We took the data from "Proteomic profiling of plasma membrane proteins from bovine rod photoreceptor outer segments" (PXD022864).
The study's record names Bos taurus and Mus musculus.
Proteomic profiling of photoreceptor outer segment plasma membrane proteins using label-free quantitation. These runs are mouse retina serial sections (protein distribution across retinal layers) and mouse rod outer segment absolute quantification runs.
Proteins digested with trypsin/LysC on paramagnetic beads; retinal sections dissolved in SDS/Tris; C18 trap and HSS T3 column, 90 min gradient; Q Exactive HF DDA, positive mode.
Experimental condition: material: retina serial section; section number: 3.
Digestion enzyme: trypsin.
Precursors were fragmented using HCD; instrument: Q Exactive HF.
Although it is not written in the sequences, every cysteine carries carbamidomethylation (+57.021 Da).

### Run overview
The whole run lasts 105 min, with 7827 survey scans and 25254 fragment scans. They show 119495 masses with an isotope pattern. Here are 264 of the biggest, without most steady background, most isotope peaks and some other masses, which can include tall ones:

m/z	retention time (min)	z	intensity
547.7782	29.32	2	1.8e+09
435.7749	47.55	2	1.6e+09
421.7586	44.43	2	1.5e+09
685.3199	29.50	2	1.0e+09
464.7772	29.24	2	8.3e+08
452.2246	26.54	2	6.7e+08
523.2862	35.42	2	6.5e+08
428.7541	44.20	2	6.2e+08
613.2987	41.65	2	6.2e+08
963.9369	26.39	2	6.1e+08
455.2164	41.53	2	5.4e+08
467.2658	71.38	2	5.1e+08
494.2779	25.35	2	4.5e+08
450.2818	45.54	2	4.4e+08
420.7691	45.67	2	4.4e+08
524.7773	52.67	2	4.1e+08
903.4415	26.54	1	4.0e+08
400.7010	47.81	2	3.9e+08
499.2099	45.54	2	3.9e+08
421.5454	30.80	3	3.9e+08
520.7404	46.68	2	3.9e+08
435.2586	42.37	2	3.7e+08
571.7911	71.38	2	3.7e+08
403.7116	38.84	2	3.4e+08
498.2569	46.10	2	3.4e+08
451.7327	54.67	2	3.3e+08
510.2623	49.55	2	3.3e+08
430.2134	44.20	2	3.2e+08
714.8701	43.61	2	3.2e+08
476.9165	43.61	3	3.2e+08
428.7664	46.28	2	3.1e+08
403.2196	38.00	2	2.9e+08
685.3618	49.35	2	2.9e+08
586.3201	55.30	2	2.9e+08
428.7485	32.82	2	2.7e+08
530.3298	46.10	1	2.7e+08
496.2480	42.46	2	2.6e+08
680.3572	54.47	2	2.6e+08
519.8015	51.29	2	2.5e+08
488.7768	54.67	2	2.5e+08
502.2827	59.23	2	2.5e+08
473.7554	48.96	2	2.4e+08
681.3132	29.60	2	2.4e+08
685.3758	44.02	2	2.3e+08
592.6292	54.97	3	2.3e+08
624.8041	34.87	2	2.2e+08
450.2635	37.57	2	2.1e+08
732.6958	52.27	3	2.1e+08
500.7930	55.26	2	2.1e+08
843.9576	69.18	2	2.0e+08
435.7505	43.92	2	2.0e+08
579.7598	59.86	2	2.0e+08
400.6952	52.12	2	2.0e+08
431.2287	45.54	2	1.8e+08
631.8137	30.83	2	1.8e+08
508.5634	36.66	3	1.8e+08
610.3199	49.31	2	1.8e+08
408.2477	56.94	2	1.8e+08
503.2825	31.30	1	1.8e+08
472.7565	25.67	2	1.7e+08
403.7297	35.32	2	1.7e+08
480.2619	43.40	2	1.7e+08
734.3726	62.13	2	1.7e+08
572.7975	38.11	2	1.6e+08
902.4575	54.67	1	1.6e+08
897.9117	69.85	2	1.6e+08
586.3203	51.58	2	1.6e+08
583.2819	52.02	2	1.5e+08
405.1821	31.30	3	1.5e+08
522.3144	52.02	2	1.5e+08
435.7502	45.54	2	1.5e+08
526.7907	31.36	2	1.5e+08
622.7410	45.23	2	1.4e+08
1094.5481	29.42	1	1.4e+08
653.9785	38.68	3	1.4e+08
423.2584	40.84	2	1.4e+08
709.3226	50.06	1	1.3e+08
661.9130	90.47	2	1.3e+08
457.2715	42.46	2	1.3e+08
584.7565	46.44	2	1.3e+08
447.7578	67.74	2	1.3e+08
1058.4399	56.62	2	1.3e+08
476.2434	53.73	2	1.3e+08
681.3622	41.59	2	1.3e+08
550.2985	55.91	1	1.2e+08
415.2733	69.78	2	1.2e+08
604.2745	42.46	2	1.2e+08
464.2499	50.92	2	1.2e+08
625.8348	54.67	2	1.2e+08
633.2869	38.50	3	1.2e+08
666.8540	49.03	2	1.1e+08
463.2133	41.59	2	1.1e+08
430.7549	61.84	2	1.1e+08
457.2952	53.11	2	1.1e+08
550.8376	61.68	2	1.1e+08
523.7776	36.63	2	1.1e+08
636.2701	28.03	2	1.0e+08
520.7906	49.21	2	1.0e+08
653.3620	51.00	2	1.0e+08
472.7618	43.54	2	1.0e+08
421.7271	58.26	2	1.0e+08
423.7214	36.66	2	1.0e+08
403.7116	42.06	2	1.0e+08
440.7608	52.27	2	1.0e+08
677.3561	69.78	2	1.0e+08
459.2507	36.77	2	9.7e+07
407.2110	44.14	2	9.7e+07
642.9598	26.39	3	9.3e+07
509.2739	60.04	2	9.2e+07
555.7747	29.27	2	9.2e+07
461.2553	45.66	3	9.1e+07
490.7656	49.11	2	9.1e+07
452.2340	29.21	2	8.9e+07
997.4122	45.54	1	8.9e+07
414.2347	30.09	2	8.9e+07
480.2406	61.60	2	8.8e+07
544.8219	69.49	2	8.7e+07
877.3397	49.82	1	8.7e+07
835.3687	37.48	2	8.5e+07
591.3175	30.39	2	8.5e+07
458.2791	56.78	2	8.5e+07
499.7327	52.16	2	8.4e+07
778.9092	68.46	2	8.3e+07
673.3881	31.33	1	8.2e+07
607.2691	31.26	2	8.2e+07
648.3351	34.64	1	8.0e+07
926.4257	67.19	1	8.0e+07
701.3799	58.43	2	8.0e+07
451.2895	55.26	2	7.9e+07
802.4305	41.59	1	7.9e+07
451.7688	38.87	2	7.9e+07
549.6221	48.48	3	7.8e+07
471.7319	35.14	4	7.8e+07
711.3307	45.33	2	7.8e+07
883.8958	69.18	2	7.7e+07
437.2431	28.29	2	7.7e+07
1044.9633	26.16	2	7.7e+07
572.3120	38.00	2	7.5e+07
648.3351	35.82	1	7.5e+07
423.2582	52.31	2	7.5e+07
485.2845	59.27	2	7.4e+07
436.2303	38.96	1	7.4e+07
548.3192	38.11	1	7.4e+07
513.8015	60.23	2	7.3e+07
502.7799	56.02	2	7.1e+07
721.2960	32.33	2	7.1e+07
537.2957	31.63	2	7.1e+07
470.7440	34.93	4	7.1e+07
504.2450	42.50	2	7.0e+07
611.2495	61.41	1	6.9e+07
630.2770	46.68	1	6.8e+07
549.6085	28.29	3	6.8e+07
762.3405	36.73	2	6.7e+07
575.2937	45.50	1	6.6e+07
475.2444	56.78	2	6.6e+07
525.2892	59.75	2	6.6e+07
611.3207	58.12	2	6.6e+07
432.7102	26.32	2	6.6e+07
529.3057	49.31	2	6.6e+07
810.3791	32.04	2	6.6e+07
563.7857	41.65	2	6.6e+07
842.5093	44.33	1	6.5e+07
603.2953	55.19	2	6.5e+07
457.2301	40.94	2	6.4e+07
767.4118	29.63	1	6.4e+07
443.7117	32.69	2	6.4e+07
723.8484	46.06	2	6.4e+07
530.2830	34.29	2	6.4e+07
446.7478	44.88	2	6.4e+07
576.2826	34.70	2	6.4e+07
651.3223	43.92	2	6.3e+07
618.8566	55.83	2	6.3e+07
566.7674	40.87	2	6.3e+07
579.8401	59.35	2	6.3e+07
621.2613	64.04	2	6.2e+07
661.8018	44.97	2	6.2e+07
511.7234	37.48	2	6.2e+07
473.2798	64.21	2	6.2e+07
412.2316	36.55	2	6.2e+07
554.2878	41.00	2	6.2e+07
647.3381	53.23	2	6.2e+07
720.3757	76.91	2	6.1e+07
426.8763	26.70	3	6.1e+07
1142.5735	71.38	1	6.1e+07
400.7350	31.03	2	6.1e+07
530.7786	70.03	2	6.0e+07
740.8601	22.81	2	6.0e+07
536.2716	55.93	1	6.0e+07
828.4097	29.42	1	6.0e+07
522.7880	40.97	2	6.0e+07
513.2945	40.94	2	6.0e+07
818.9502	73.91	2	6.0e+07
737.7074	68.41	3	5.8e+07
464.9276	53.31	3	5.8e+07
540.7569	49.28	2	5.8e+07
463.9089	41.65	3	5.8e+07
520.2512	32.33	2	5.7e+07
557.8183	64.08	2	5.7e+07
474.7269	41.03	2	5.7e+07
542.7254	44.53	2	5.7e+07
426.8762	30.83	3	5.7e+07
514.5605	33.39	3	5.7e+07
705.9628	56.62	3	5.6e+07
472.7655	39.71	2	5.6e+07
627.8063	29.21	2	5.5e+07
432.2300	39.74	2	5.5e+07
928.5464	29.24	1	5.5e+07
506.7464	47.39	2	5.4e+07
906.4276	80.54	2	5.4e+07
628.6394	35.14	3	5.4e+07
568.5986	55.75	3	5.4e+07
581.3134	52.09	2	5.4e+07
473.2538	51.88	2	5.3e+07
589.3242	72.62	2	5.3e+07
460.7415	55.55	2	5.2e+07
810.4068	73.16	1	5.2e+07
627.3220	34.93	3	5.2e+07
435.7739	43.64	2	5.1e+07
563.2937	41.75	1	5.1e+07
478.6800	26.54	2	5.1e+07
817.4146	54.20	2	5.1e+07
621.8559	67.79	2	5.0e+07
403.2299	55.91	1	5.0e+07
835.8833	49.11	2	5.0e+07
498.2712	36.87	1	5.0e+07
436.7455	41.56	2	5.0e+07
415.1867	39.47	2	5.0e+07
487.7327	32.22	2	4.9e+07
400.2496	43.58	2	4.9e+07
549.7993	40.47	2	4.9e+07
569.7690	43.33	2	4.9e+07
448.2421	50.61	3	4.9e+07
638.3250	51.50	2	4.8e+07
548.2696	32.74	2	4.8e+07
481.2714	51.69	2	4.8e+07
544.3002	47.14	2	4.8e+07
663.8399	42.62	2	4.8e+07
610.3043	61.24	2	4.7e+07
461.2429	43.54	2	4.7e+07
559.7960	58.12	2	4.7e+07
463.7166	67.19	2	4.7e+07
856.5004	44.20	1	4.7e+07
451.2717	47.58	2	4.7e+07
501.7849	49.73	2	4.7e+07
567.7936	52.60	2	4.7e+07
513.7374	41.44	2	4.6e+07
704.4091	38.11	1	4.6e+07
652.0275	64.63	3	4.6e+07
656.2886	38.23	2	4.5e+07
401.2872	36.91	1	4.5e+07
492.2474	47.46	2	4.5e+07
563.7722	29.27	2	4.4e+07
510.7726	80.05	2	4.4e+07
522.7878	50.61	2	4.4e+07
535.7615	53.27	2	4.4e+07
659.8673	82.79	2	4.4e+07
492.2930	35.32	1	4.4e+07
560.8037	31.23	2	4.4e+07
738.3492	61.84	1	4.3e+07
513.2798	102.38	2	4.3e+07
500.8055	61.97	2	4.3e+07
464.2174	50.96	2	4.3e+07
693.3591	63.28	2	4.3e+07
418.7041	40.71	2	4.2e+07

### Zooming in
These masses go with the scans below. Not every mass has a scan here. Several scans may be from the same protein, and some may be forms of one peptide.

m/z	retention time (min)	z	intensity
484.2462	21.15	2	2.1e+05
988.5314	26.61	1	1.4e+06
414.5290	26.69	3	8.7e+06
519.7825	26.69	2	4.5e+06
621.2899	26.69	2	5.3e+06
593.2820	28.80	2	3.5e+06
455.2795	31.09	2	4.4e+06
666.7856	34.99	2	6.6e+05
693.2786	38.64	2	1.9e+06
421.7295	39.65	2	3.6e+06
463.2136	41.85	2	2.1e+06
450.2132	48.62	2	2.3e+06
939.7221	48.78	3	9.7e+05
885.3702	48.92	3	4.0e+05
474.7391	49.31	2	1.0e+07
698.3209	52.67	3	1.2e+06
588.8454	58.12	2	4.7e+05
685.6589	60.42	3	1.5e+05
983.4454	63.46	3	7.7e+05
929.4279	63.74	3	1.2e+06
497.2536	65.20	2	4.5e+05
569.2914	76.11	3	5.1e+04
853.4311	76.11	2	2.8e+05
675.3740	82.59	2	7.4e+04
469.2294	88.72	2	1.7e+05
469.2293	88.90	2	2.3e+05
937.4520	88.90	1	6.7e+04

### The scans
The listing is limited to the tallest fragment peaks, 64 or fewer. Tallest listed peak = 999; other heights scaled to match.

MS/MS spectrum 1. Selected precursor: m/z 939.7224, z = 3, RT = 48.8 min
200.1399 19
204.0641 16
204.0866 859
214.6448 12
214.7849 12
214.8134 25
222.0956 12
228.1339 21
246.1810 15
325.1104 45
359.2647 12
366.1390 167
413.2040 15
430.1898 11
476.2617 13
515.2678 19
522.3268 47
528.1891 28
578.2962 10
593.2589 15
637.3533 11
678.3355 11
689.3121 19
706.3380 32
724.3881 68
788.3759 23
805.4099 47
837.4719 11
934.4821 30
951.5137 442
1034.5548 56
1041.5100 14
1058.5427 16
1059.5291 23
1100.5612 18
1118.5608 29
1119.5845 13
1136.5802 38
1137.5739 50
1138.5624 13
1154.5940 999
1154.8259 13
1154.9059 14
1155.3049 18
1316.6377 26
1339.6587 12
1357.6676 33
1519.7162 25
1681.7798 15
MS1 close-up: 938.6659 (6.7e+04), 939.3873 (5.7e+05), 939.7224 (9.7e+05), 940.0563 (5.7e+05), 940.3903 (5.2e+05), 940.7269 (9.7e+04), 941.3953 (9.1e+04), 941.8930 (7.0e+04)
Annotation:
a2: 200.14
oxonium HexNAc: 204.09
b2: 228.13
y2: 246.18
y3: 359.26
oxonium HexHexNAc: 366.14
b4: 430.19
Y0 2+: 476.26
y4: 522.33
oxonium Hex2HexNAc: 528.19
b5: 593.26
y5: 637.35
b6-NH3: 689.31
b6: 706.34
y6: 724.39
b7-NH3: 788.38
b7: 805.41
y7: 837.47
Y0: 951.51
Y1: 1154.59
Y2: 1357.67
Y3: 1519.72
Y4: 1681.78
Sequence: N(+1864.63)ISDYLVK with an M+1 precursor, 90%
Source protein: Retinal-specific phospholipid-transporting ATPase ABCA4 (Abca4, O35600) (or a close relative)

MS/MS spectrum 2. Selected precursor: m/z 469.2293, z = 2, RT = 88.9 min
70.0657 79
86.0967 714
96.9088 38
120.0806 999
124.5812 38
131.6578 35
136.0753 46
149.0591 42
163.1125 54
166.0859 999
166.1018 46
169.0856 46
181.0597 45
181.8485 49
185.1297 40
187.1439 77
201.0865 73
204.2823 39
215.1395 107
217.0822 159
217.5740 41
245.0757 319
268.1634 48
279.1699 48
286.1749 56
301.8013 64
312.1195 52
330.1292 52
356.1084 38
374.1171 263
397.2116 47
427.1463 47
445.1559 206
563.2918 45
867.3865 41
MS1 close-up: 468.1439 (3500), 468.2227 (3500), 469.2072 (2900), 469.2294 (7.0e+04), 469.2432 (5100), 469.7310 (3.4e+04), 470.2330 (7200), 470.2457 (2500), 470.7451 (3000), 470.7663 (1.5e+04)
Annotation:
immonium L/I: 86.10
immonium F: 120.08
y1: 166.09
internal-AL: 185.13
internal-LT-CO: 187.14
internal-EA: 201.09
internal-LT: 215.14
a2: 217.08
b2: 245.08
internal-ALT-H2O: 268.16
y2: 279.17
internal-ALT: 286.17
internal-EEA-H2O: 312.12
internal-EEA: 330.13
b3-H2O: 356.11
b3: 374.12
b4-H2O: 427.15
b4: 445.16
Sequence: DEEALTLF, 98%
Source protein: Retinal-specific phospholipid-transporting ATPase ABCA4 (Abca4, O35600)

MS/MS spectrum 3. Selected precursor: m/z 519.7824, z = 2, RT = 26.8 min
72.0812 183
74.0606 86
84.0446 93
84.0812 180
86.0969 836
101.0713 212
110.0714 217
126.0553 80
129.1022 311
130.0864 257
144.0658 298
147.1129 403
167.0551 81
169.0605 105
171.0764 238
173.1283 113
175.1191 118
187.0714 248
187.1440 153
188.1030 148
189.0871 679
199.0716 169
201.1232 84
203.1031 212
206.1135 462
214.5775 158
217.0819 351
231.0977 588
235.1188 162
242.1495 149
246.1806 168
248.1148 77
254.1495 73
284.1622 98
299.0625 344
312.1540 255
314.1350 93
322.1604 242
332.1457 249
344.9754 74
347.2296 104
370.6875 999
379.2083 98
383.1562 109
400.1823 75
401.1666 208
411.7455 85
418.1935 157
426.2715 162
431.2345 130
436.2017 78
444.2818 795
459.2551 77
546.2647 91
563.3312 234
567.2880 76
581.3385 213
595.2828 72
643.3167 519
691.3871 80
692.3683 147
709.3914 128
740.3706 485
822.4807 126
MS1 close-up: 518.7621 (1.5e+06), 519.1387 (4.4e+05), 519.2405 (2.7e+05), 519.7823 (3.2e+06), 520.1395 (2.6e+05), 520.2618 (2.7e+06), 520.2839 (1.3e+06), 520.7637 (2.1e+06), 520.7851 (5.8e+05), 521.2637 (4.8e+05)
Annotation:
immonium V: 72.08
immonium T: 74.06
immonium Q-NH3: 84.04
immonium K-NH3: 84.08
immonium L/I: 86.10
immonium Q: 101.07
immonium H: 110.07
y1-H2O: 129.10
y1-NH3: 130.09
y1: 147.11
a2: 189.09
b2-H2O: 199.07
b2: 217.08
y2: 246.18
b3-H2O: 312.15
y3: 347.23
internal-LQH: 379.21
y7 2+: 411.75
y4-H2O: 426.27
y4: 444.28
y5-H2O: 563.33
a5: 567.29
y5: 581.34
b5: 595.28
y6-H2O: 691.39
y6-NH3: 692.37
y6: 709.39
y7: 822.48
Sequence: DTLQHPTVK, 99%
Source protein: Retinal-specific phospholipid-transporting ATPase ABCA4 (Abca4, O35600)
Apparently also in the isolation window: EGIPPDQQR, 2+, precursor 520.26. Ions: y1 175.12, b2 187.07, y3 431.23, y4 546.26, y5 643.32, y6 740.37

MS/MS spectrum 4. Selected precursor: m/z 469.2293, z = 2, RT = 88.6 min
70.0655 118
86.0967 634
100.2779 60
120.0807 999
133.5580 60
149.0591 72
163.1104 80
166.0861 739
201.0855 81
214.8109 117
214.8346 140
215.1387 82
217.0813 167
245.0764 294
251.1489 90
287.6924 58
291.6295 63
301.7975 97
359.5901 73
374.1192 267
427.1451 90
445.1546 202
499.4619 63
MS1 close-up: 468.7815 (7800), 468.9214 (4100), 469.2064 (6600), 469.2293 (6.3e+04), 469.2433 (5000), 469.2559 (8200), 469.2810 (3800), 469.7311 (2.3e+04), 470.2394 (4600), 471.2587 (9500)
The same precursor as scan 2 and at about the same time. Recurring here: that scan's b2, b3, b4 and y1.
Annotation:
immonium L/I: 86.10
immonium F: 120.08
y1: 166.09
internal-EA: 201.09
internal-LT: 215.14
a2: 217.08
b2: 245.08
b3: 374.12
b4-H2O: 427.15
b4: 445.15
Sequence: DEEALTLF, 95%
Source protein: Retinal-specific phospholipid-transporting ATPase ABCA4 (Abca4, O35600)

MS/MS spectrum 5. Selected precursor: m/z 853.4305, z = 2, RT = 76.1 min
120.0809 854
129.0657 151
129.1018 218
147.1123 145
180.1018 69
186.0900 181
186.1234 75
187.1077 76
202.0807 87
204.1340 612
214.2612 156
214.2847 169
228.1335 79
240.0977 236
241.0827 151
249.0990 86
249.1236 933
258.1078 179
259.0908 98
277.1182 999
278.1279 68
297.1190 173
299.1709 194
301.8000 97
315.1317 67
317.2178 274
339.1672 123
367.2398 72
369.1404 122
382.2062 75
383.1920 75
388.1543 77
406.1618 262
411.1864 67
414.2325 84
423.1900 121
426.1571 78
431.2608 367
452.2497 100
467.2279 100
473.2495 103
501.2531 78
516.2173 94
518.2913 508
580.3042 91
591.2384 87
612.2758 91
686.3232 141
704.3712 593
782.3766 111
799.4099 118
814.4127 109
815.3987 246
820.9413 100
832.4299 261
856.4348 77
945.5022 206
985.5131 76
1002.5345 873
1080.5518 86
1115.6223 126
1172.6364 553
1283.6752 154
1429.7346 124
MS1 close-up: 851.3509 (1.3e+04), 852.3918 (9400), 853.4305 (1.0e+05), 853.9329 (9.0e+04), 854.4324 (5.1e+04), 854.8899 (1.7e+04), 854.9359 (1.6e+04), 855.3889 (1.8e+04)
Annotation:
immonium F: 120.08
y1-H2O: 129.10
y1: 147.11
y2-H2O: 186.12
y2-NH3: 187.11
internal-SN: 202.08
y2: 204.13
internal-NI: 228.13
internal-EQ-H2O: 240.10
internal-EE-H2O: 241.08
a2: 249.12
internal-EQ: 258.11
internal-EE: 259.09
b2: 277.12
internal-EQG-H2O: 297.12
internal-QGL: 299.17
internal-EQG: 315.13
y3: 317.22
b3-H2O: 388.15
b3: 406.16
y4-NH3: 414.23
y4: 431.26
internal-QWSN: 516.22
y5: 518.29
b5: 591.24
y6: 704.37
y7-H2O: 814.41
y7-NH3: 815.40
y7: 832.43
y9-NH3: 985.51
y9: 1002.53
y10: 1115.62
y11: 1172.64
y12-NH3: 1283.68
y13: 1429.73
Sequence: FEEQGLGLQWSNIGK, 99%
Source protein: Retinal-specific phospholipid-transporting ATPase ABCA4 (Abca4, O35600)

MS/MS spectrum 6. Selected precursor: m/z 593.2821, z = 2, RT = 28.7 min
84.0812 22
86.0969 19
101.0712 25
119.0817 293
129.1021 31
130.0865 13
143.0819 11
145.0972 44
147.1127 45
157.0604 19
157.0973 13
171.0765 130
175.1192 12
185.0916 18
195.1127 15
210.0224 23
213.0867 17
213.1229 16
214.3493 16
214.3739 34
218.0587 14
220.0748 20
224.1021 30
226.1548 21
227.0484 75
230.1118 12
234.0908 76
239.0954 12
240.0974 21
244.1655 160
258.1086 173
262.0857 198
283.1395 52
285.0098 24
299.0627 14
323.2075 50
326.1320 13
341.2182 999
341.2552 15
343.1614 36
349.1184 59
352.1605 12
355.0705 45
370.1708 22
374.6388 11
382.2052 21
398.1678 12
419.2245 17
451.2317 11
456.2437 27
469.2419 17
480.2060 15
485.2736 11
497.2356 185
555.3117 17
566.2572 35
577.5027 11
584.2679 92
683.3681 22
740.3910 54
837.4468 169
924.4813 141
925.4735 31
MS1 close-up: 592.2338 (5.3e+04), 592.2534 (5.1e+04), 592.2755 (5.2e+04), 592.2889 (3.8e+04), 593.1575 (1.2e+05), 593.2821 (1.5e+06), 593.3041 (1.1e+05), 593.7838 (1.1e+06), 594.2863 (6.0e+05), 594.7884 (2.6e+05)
Annotation:
immonium K-NH3: 84.08
immonium Q: 101.07
y1-H2O: 129.10
y1-NH3: 130.09
y1: 147.11
internal-SP-CO: 157.10
internal-SP: 185.09
internal-PP: 195.11
internal-DP: 213.09
y2-H2O: 226.15
a2: 234.09
y2: 244.17
b2: 262.09
internal-PGQ: 283.14
y3-H2O: 323.21
y3: 341.22
internal-QVD: 343.16
b3: 349.12
internal-SPGQ: 370.17
internal-PGQV: 382.21
y8 2+: 419.22
y4: 456.24
internal-PGQVD: 497.24
y5: 555.31
precursor-H2O 2+: 584.27
y6: 683.37
y7: 740.39
y8: 837.45
y9: 924.48
Sequence: TCSPGQVDPPK, 99%
Source protein: Retinal-specific phospholipid-transporting ATPase ABCA4 (Abca4, O35600)

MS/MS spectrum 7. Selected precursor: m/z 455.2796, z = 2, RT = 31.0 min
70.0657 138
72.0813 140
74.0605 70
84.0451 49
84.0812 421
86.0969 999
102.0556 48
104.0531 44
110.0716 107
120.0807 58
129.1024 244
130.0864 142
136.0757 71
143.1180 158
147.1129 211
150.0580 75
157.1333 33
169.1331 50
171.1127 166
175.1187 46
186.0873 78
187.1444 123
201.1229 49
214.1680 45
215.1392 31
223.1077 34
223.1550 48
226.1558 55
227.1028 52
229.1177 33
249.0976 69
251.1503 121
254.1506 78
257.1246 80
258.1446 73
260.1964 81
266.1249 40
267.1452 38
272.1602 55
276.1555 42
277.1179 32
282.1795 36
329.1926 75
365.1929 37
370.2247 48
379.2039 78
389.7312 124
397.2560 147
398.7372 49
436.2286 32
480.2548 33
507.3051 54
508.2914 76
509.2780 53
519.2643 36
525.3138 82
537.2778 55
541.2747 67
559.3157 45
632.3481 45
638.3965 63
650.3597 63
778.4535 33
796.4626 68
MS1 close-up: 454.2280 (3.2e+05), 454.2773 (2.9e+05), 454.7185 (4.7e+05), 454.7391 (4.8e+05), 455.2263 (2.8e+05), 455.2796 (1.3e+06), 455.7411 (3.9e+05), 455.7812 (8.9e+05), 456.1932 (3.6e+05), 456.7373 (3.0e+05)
Annotation:
immonium T: 74.06
immonium Q-NH3: 84.05
immonium K-NH3: 84.08
immonium L/I: 86.10
immonium H: 110.07
y1-H2O: 129.10
y1-NH3: 130.09
a2: 143.12
y1: 147.11
b2: 171.11
internal-TI-CO: 187.14
internal-TI: 215.14
internal-HL-CO: 223.16
internal-HL: 251.15
b3-H2O: 254.15
y2: 260.20
internal-QH: 266.12
b3: 272.16
y6 2+: 370.22
y7-H2O 2+: 389.73
y3: 397.26
y7 2+: 398.74
internal-TIQH: 480.25
y4-H2O: 507.31
y4-NH3: 508.29
y4: 525.31
b6-H2O: 632.35
y5: 638.40
b6: 650.36
y7-H2O: 778.45
y7: 796.46
Sequence: LGTIQHLK, 99%
Source protein: Retinal-specific phospholipid-transporting ATPase ABCA4 (Abca4, O35600)

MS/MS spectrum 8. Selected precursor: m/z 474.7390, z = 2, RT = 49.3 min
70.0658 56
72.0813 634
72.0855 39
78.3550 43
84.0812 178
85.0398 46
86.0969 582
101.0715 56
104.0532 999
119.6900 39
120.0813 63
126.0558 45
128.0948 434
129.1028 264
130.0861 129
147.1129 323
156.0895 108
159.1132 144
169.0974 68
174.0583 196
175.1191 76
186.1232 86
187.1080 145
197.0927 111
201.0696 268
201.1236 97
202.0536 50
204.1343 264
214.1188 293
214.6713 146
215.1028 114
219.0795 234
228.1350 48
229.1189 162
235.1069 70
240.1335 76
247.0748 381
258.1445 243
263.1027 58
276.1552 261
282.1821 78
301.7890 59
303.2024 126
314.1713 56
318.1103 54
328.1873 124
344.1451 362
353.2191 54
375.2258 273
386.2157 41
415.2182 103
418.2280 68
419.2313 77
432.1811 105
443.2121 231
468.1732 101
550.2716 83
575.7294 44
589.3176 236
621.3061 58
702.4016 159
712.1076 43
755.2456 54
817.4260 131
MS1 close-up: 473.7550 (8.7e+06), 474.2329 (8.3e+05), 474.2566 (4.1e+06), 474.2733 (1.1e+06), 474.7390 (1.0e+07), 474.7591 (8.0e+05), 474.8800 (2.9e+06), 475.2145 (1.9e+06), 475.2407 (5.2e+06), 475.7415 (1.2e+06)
Annotation:
immonium V: 72.08
immonium K-NH3: 84.08
immonium L/I: 86.10
immonium M: 104.05
y1-H2O: 129.10
y1-NH3: 130.09
y1: 147.11
internal-DV-CO: 187.11
internal-DI-CO: 201.12
internal-DV: 215.10
a2: 219.08
internal-DI: 229.12
b2: 247.07
y2-H2O: 258.14
y2: 276.16
internal-DVV: 314.17
internal-IDV: 328.19
internal-DID: 344.15
y3: 375.23
internal-DIDV: 443.21
y5: 589.32
y6: 702.40
y7: 817.43
Sequence: MDIDVVEK, 99%
Source protein: Retinal-specific phospholipid-transporting ATPase ABCA4 (Abca4, O35600)

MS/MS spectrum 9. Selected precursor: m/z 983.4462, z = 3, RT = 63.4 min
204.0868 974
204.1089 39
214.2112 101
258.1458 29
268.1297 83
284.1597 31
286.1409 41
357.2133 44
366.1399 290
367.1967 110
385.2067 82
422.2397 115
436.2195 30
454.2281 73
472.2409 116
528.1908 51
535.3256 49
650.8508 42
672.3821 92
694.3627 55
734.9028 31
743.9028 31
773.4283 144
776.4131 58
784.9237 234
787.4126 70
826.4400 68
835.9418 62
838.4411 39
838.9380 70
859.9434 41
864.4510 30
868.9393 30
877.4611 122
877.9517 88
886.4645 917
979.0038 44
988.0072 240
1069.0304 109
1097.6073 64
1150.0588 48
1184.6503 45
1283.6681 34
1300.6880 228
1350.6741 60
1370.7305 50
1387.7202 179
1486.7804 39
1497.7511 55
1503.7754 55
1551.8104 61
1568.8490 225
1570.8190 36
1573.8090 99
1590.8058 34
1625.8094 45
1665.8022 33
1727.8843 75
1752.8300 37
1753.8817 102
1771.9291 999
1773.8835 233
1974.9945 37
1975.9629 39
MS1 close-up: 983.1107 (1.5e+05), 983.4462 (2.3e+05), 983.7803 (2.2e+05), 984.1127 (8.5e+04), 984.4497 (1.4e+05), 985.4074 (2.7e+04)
Annotation:
oxonium HexNAc: 204.09
a3: 258.15
b3-H2O: 268.13
internal-PSV: 284.16
b3: 286.14
a4: 357.21
oxonium HexHexNAc: 366.14
b4-H2O: 367.20
b4: 385.21
y3: 422.24
b5-H2O: 454.23
b5: 472.24
oxonium Hex2HexNAc: 528.19
y4: 535.33
y5: 672.38
y6: 773.43
Y0 2+: 784.92
Y1 2+: 886.46
Y2 2+: 988.01
Y3 2+: 1069.03
y9: 1097.61
Y4 2+: 1150.06
y10: 1184.65
y12: 1370.73
Y0: 1568.85
Y1: 1771.93
Y2: 1974.99
Sequence: TPSVSPN(+1378.48)ITHLFQK with an M+1 precursor, 90%
Source protein: Retinal-specific phospholipid-transporting ATPase ABCA4 (Abca4, O35600)

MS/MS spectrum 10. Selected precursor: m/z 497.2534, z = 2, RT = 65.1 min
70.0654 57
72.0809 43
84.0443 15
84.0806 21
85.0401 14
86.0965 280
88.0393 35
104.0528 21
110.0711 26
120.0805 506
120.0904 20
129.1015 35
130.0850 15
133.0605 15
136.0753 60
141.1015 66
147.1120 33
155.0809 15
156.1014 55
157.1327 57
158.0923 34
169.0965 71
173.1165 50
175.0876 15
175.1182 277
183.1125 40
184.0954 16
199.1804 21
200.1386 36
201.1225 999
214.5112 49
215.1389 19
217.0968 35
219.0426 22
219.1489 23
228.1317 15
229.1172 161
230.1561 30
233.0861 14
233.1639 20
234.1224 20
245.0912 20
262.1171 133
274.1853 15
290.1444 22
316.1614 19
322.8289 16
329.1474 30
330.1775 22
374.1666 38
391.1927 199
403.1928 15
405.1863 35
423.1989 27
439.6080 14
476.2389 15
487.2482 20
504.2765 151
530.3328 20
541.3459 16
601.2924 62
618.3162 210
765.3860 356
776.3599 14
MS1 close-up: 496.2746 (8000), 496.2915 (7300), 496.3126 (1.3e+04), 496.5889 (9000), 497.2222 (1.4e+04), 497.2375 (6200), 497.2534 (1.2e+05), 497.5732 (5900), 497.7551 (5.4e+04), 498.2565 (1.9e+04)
Annotation:
immonium L/I: 86.10
a1: 88.04
immonium F: 120.08
y1-NH3: 158.09
y1: 175.12
internal-NI-CO: 200.14
a2: 201.12
internal-IT: 215.14
internal-NI: 228.13
b2: 229.12
internal-FN-CO: 234.12
internal-FN: 262.12
y2: 290.14
y3-NH3: 374.17
y3: 391.19
y4-NH3: 487.25
y4: 504.28
y5-NH3: 601.29
y5: 618.32
y6: 765.39
Sequence: DIFNITDR, 99%
Source protein: Retinal-specific phospholipid-transporting ATPase ABCA4 (Abca4, O35600)

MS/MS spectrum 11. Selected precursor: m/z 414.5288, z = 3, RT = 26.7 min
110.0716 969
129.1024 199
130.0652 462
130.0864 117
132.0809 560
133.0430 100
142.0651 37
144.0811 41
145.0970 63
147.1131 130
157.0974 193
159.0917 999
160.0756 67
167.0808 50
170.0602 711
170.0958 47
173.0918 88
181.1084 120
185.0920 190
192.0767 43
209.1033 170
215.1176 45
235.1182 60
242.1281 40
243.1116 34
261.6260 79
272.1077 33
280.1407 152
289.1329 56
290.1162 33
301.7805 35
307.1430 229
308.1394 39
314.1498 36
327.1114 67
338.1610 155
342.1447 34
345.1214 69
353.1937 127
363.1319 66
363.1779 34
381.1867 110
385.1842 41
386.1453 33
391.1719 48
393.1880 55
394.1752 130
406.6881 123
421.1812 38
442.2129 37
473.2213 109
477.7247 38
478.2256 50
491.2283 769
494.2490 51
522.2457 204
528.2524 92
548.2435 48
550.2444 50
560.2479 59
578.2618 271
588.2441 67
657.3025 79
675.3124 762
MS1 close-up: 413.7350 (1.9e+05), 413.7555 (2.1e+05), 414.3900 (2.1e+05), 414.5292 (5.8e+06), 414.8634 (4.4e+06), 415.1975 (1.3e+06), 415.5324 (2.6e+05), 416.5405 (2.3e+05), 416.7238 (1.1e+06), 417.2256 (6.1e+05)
Annotation:
immonium H: 110.07
y1-H2O: 129.10
y1-NH3: 130.09
immonium C(cam): 133.04
internal-TA-CO: 145.10
y1: 147.11
internal-PS-CO: 157.10
immonium W: 159.09
internal-PS-H2O: 167.08
internal-TA: 173.09
internal-AH-CO: 181.11
internal-PS: 185.09
internal-AH: 209.10
internal-HP: 235.12
internal-AAH: 280.14
y2-H2O: 289.13
y2-NH3: 290.12
y2: 307.14
internal-PSC-H2O: 327.11
y6 2+: 338.16
internal-PSC: 345.12
internal-TAAH: 381.19
internal-AHPS: 393.19
y3: 394.18
y7 2+: 406.69
y8 2+: 442.21
y4-H2O: 473.22
y9 2+: 477.72
y4: 491.23
y10 2+: 528.25
b10 2+: 548.24
y5-H2O: 560.25
y5: 578.26
y6-H2O: 657.30
y6: 675.31
Sequence: WTAAHPSPSCK, 99%
Source protein: Retinal-specific phospholipid-transporting ATPase ABCA4 (Abca4, O35600)

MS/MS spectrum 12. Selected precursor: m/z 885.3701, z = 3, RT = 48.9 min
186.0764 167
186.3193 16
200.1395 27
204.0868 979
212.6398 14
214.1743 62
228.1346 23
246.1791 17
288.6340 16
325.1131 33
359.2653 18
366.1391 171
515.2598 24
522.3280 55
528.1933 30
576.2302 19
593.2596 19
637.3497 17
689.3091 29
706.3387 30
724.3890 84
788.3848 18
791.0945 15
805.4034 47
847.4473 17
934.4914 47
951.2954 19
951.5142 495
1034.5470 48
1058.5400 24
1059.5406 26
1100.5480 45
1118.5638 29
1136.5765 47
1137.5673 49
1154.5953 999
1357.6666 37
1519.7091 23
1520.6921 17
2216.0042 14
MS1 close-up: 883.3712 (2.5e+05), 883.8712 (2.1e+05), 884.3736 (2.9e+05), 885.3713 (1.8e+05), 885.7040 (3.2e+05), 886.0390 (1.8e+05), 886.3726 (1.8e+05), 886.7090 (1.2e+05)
Annotation:
oxonium HexNAc-H2O: 186.08
a2: 200.14
oxonium HexNAc: 204.09
b2: 228.13
y2: 246.18
y3: 359.27
oxonium HexHexNAc: 366.14
y4: 522.33
oxonium Hex2HexNAc: 528.19
b5-NH3: 576.23
b5: 593.26
y5: 637.35
b6-NH3: 689.31
b6: 706.34
y6: 724.39
b7-NH3: 788.38
b7: 805.40
Y0: 951.51
Y1: 1154.60
Y2: 1357.67
Y3: 1519.71
Sequence: N(+1702.58)ISDYLVK, 90%
Source protein: Retinal-specific phospholipid-transporting ATPase ABCA4 (Abca4, O35600) (or a close relative)

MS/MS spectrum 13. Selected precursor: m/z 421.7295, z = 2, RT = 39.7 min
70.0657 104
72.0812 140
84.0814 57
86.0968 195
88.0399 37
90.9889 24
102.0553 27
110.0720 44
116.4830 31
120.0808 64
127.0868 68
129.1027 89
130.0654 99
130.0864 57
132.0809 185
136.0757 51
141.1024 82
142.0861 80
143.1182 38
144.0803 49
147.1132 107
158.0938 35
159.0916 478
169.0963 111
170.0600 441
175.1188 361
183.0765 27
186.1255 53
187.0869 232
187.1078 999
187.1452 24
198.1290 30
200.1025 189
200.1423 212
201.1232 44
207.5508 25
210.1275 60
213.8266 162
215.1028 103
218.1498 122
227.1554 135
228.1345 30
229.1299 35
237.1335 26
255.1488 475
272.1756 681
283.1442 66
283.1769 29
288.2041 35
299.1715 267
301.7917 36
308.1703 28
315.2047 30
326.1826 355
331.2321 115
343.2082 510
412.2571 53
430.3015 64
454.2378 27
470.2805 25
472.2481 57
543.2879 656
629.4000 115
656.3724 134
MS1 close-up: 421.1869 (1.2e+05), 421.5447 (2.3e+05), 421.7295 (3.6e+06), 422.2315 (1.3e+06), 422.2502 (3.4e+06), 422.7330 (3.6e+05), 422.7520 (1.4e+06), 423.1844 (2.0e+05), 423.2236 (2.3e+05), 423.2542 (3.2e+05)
Annotation:
immonium P: 70.07
immonium L/I: 86.10
immonium E: 102.06
y1-NH3: 158.09
immonium W: 159.09
y1: 175.12
y2-NH3: 229.13
a2: 272.18
y3-NH3: 326.18
y3: 343.21
y4-H2O: 454.24
y4: 472.25
y5: 543.29
y6: 656.37
Sequence: WIAEPAR, 99%
Source protein: Retinal-specific phospholipid-transporting ATPase ABCA4 (Abca4, O35600)

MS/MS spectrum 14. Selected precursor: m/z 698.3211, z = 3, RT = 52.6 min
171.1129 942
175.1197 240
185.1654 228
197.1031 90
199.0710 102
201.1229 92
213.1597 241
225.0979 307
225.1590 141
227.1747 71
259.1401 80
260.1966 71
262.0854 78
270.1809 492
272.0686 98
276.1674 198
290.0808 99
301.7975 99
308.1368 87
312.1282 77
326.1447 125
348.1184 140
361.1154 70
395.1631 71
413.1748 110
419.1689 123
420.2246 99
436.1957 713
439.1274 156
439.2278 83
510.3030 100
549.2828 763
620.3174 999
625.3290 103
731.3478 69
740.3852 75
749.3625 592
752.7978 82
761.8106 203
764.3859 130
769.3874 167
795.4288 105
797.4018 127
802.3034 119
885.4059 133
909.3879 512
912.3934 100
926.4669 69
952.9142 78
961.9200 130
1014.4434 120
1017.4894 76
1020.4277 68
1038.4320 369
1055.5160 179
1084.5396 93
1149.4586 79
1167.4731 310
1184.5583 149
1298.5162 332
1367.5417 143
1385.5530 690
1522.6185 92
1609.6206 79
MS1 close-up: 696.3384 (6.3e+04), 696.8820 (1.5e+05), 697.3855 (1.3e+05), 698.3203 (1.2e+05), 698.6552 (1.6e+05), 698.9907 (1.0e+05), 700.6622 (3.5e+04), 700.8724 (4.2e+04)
Annotation:
b2: 171.11
y1: 175.12
internal-VL-CO: 185.17
internal-SH-CO: 197.10
internal-VL: 213.16
internal-SH: 225.10
y2-NH3: 259.14
internal-CT: 262.09
b3: 270.18
internal-EC-H2O: 272.07
y2: 276.17
internal-EC: 290.08
internal-TSH-H2O: 308.14
internal-SHS: 312.13
internal-TSH: 326.14
internal-CEA: 361.12
internal-TSHS: 413.17
y3-NH3: 419.17
y3: 436.20
internal-LTSH: 439.23
y4: 549.28
y5: 620.32
y6-H2O: 731.35
y6: 749.36
y12-H2O 2+: 752.80
y12 2+: 761.81
b8: 795.43
y7: 909.39
y15 2+: 912.39
b9: 926.47
y16-H2O 2+: 952.91
y16 2+: 961.92
y8-H2O: 1020.43
y8: 1038.43
b10: 1055.52
y9-H2O: 1149.46
y9: 1167.47
b11: 1184.56
y10: 1298.52
y11-H2O: 1367.54
y11: 1385.55
y12: 1522.62
y13: 1609.62
Sequence: AVVLTSHSMEECEALCTR, 99%
Source protein: Retinal-specific phospholipid-transporting ATPase ABCA4 (Abca4, O35600)

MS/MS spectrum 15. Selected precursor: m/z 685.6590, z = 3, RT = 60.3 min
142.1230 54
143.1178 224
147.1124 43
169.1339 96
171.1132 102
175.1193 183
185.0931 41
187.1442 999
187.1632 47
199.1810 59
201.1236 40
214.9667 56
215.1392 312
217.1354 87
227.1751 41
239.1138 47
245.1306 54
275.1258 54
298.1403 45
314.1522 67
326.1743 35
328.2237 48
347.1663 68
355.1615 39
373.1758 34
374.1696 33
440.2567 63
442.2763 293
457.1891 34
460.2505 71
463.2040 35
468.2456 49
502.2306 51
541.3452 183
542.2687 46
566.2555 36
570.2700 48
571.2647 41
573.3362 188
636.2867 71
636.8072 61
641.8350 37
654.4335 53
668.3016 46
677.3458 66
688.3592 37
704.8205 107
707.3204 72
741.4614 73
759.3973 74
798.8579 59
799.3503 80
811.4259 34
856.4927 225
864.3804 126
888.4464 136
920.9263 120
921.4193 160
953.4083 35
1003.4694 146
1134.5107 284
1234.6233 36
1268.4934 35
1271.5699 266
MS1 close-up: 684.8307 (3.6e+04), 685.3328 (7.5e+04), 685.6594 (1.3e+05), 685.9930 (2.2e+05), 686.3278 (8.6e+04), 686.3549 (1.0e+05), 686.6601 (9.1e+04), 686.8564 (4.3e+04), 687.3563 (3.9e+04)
Annotation:
internal-LG-CO: 143.12
internal-LG: 171.11
y1: 175.12
a2: 187.14
internal-II-CO: 199.18
b2: 215.14
internal-IM-CO: 217.14
internal-II: 227.18
internal-TH: 239.11
internal-IM: 245.13
internal-HH: 275.13
b3: 328.22
y3: 347.17
internal-MSTH: 457.19
y4: 460.25
internal-STHH: 463.20
y9 2+: 502.23
y5: 573.34
y11 2+: 636.29
y6: 688.36
y12 2+: 704.82
y7: 759.40
y14 2+: 798.86
y15 2+: 864.38
y8: 888.45
y16 2+: 920.93
y9: 1003.47
y10: 1134.51
y11: 1271.57
Sequence: TIIMSTHHMDEADILGDR, 50%; or TIIMSTHHMDEADLLGDR, 50%
Source protein: Retinal-specific phospholipid-transporting ATPase ABCA4 (Abca4, O35600)

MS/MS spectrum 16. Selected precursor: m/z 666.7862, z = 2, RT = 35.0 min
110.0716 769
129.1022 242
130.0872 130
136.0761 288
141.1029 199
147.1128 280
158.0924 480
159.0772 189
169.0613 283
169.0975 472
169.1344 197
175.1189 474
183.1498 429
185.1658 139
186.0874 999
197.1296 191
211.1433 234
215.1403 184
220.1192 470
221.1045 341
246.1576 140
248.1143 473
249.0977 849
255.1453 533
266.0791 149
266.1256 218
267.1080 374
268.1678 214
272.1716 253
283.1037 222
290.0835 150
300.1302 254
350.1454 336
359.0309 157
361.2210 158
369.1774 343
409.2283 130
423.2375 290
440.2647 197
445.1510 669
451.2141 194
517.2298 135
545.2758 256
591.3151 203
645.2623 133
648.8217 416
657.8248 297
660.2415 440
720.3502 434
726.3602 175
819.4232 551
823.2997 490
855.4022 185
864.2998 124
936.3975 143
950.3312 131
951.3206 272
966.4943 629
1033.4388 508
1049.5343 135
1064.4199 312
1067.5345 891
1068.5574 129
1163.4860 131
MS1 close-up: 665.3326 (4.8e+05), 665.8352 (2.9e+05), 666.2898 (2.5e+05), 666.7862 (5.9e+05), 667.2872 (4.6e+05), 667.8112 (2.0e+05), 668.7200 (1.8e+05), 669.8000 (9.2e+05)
Annotation:
immonium H: 110.07
immonium Y: 136.08
a2: 158.09
b2-NH3: 169.06
b2: 186.09
b3-NH3: 283.10
y2-H2O: 290.08
b3: 300.13
y3: 445.15
y8 2+: 517.23
y5: 660.24
internal-PLYSQH: 726.36
y6: 823.30
y7: 936.40
y8: 1033.44
Sequence: NANPLYSQHEC, 99%
Source protein: Retinal-specific phospholipid-transporting ATPase ABCA4 (Abca4, O35600)

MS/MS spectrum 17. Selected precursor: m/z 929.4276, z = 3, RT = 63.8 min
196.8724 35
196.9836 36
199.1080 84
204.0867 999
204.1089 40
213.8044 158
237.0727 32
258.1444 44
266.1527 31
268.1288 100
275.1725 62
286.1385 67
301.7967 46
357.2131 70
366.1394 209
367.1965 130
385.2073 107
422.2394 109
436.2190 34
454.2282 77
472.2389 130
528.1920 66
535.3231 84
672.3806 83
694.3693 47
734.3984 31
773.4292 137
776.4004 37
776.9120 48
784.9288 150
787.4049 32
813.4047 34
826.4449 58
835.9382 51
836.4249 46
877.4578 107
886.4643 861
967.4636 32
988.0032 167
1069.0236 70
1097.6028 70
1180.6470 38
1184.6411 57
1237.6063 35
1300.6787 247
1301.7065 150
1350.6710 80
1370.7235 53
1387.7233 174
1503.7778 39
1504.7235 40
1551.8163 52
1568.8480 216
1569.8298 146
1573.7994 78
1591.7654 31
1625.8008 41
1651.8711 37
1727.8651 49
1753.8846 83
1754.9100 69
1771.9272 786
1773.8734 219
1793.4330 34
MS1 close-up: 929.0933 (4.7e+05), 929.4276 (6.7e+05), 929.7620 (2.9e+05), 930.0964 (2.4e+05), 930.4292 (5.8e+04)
Annotation:
b2: 199.11
oxonium HexNAc: 204.09
a3: 258.14
b3-H2O: 268.13
y2: 275.17
b3: 286.14
a4: 357.21
oxonium HexHexNAc: 366.14
b4-H2O: 367.20
b4: 385.21
y3: 422.24
b5-H2O: 454.23
b5: 472.24
oxonium Hex2HexNAc: 528.19
y4: 535.32
y5: 672.38
y13 2+: 734.40
y6: 773.43
Y0 2+: 784.93
Y1 2+: 886.46
Y2 2+: 988.00
Y3 2+: 1069.02
y9: 1097.60
y10: 1184.64
Y0: 1568.85
Y1: 1771.93
Sequence: TPSVSPN(+1216.42)ITHLFQK with an M+1 precursor, 90%
Source protein: Retinal-specific phospholipid-transporting ATPase ABCA4 (Abca4, O35600)

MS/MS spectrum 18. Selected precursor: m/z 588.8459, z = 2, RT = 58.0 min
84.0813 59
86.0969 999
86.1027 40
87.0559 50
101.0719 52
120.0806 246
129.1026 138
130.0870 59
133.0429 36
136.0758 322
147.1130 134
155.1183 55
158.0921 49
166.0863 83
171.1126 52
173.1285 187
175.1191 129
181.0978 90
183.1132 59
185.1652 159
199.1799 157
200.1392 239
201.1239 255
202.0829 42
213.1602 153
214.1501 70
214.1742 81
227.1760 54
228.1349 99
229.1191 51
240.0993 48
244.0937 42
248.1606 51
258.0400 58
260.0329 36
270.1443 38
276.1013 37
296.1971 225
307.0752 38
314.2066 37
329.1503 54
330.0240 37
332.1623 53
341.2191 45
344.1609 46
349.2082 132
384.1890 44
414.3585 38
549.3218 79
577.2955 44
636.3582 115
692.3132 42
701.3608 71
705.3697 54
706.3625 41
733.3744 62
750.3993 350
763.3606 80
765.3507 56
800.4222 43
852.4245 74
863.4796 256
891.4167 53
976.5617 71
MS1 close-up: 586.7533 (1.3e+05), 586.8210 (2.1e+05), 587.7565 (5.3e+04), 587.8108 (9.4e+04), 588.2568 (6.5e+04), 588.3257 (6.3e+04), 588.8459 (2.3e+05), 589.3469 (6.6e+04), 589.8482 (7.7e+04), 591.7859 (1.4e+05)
Annotation:
immonium K-NH3: 84.08
immonium L/I: 86.10
immonium N: 87.06
y1-H2O: 129.10
y1-NH3: 130.09
y1: 147.11
a2: 173.13
b2-H2O: 183.11
internal-II-CO: 199.18
internal-IN-CO: 200.14
b2: 201.12
internal-NS: 202.08
internal-II: 227.18
internal-IN: 228.13
y2: 248.16
b3-H2O: 296.20
b3: 314.21
internal-IIN: 341.22
y3: 349.21
y5: 549.32
y6: 636.36
y7-NH3: 733.37
y7: 750.40
y8: 863.48
y9: 976.56
Sequence: LSIINSSITTK, 99%
Source protein: T-complex protein 1 subunit gamma (Cct3, P80318)

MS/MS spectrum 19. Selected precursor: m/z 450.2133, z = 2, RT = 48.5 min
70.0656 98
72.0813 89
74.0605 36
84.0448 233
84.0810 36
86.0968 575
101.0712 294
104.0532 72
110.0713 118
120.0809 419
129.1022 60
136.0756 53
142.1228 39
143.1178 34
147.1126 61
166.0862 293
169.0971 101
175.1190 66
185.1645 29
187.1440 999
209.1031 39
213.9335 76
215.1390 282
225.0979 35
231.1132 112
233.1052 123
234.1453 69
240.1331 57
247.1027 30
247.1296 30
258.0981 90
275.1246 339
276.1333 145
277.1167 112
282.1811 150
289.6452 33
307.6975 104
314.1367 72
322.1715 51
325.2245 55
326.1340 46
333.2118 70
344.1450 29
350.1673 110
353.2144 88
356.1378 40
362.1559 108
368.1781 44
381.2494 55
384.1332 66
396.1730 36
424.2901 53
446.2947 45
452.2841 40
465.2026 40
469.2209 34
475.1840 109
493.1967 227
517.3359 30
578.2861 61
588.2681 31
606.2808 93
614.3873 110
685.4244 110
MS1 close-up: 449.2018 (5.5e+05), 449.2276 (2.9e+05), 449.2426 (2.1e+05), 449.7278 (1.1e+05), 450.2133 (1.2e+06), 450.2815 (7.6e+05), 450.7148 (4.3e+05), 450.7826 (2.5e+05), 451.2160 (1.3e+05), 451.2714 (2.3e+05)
Annotation:
immonium Q-NH3: 84.04
immonium L/I: 86.10
immonium Q: 101.07
immonium M: 104.05
immonium H: 110.07
immonium F: 120.08
y1: 166.09
b4 2+: 247.10
a2: 247.13
b2: 275.12
y2-H2O: 276.13
y2-NH3: 277.12
b3-H2O: 344.15
internal-HSM: 356.14
b3: 362.16
a4: 465.20
internal-HSML: 469.22
b4-H2O: 475.18
b4: 493.20
a5: 578.29
b5-H2O: 588.27
b5: 606.28
Sequence: HHSMLQF, 95%
Source protein: Retinal-specific phospholipid-transporting ATPase ABCA4 (Abca4, O35600)

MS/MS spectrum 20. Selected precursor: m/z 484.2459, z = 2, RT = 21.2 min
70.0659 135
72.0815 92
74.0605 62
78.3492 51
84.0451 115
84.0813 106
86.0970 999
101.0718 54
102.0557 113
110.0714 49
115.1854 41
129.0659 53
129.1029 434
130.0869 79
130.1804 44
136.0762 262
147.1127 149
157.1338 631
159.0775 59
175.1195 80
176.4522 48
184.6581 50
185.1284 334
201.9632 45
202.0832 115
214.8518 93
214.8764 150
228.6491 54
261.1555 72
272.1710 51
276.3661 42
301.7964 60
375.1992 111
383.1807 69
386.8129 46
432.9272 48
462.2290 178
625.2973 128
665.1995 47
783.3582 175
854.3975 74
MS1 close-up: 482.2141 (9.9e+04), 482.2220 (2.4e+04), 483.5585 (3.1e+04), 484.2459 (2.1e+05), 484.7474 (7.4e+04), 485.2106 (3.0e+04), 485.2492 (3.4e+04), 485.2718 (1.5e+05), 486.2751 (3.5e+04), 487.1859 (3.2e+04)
Annotation:
immonium T: 74.06
immonium K-NH3: 84.08
immonium L/I: 86.10
internal-AG-CO: 101.07
internal-AG: 129.07
y1-H2O: 129.10
y1-NH3: 130.09
immonium Y: 136.08
y1: 147.11
a2: 157.13
internal-GT: 159.08
b2: 185.13
internal-SGG: 202.08
y2: 261.16
y4: 375.20
y8-H2O 2+: 383.18
y5: 462.23
y6: 625.30
y8: 783.36
y9: 854.40
Sequence: LAGTYSGGNK, 99%
Source protein: Retinal-specific phospholipid-transporting ATPase ABCA4 (Abca4, O35600)

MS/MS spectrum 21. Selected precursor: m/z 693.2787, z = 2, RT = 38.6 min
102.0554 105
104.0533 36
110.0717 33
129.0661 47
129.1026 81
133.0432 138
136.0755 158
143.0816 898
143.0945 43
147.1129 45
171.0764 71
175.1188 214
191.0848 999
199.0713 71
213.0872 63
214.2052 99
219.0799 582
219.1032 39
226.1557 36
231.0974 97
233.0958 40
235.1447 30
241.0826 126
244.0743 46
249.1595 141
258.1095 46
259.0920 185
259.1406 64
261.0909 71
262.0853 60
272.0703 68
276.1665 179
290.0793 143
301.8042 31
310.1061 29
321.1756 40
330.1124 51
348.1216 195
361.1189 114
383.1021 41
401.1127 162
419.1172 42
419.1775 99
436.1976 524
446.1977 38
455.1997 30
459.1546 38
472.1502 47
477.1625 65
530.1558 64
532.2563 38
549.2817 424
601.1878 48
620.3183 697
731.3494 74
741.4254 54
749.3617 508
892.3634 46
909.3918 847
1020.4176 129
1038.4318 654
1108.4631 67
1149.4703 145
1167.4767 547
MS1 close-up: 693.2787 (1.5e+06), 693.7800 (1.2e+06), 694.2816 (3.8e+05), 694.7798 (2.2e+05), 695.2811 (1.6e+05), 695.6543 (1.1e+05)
Against scan 14, this peptide measures about 707.40 Da lighter. The peaks in common include scan 14's y2, y3, y4, y5, y6, y7, y8 and y9. Shifted by that mass: that scan's b10 to 348.12 (b3 here), b11 to 477.16 (b4 here).
Annotation:
immonium E: 102.06
immonium M: 104.05
immonium C(cam): 133.04
y1: 175.12
a2: 191.08
b2: 219.08
internal-EE-CO: 231.10
internal-ME-CO: 233.10
internal-EE-H2O: 241.08
internal-CT-H2O: 244.07
internal-EE: 259.09
y2-NH3: 259.14
internal-ME: 261.09
internal-CT: 262.09
internal-EC-H2O: 272.07
y2: 276.17
internal-EC: 290.08
b3-H2O: 330.11
b3: 348.12
internal-CEA: 361.12
y3: 436.20
y7-H2O 2+: 446.20
y7 2+: 455.20
b4-H2O: 459.15
b4: 477.16
y4-NH3: 532.26
y4: 549.28
y5: 620.32
y6-H2O: 731.35
y6: 749.36
y7-NH3: 892.36
y7: 909.39
y8-H2O: 1020.42
y8: 1038.43
y9-H2O: 1149.47
y9: 1167.48
Sequence: SMEECEALCTR, 99%
Source protein: Retinal-specific phospholipid-transporting ATPase ABCA4 (Abca4, O35600) (or a close relative)

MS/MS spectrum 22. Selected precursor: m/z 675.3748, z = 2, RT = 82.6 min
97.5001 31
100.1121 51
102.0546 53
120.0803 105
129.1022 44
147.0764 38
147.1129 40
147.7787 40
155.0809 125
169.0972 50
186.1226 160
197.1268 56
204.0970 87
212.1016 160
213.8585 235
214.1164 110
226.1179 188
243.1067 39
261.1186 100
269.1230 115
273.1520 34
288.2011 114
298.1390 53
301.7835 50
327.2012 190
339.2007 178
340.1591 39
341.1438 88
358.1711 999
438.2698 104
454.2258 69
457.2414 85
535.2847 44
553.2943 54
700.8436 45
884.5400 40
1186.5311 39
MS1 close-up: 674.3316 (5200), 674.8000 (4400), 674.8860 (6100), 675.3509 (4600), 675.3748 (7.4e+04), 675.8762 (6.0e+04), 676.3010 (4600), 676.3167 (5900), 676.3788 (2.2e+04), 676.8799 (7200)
Annotation:
y2: 147.08
internal-PG: 155.08
a2: 186.12
internal-VP: 197.13
y3: 204.10
internal-PGG: 212.10
b2: 214.12
internal-PQ: 226.12
y4-H2O: 243.11
y4: 261.12
internal-PGGG: 269.12
b3: 327.20
internal-PQL: 339.20
internal-DPQ: 341.14
y5: 358.17
internal-PQLV: 438.27
internal-LDPQ: 454.23
y6: 457.24
Sequence: NVLLDPQLVPGGGA, 99%
Source protein: T-complex protein 1 subunit gamma (Cct3, P80318)

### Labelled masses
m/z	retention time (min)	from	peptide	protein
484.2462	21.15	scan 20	LAGTYSGGNK	Abca4
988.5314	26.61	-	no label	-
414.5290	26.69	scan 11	WTAAHPSPSCK	Abca4
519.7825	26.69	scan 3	DTLQHPTVK	Abca4
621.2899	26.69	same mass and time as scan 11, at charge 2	WTAAHPSPSCK	Abca4
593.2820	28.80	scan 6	TCSPGQVDPPK	Abca4
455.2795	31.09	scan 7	LGTIQHLK	Abca4
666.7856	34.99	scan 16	NANPLYSQHEC	Abca4
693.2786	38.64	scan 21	SMEECEALCTR	Abca4 (or a close relative)
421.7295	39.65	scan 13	WIAEPAR	Abca4
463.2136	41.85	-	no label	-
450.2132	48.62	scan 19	HHSMLQF	Abca4
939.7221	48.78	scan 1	N(+1864.63)ISDYLVK with an M+1 precursor	Abca4 (or a close relative)
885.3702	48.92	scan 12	N(+1702.58)ISDYLVK	Abca4 (or a close relative)
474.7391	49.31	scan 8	MDIDVVEK	Abca4
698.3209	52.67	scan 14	AVVLTSHSMEECEALCTR	Abca4
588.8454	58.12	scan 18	LSIINSSITTK	Cct3
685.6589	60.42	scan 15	TIIMSTHHMDEADILGDR (I or L uncertain)	Abca4
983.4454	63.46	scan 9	TPSVSPN(+1378.48)ITHLFQK with an M+1 precursor	Abca4
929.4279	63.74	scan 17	TPSVSPN(+1216.42)ITHLFQK with an M+1 precursor	Abca4
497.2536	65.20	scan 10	DIFNITDR	Abca4
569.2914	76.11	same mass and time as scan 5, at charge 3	FEEQGLGLQWSNIGK	Abca4
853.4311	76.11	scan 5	FEEQGLGLQWSNIGK	Abca4
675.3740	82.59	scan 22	NVLLDPQLVPGGGA	Cct3
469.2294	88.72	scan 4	DEEALTLF	Abca4
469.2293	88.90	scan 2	DEEALTLF	Abca4
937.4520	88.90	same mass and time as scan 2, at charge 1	DEEALTLF	Abca4

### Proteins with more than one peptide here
- Scans 1, 2, 3, 4, 5, 6, 7, 8, 9, 10, 11, 12, 13, 14, 15, 16, 17, 19, 20 and 21: 17 peptides of Retinal-specific phospholipid-transporting ATPase ABCA4 (Abca4, O35600). These scans cover residues 44-54, 159-166, 453-461, 501-508, 573-580, 812-826, 1112-1129, 1319-1329, 1462-1475, 1478-1488, 1528-1535, 1904-1910, 2066-2075, 2121-2138, 2150-2157 and 2201-2207 of its 2310 residues. 2 of the peptides could also come from a close relative.
- Scans 18 and 22: 2 peptides of T-complex protein 1 subunit gamma (Cct3, P80318). These scans cover residues 153-163 and 400-413 of its 545 residues.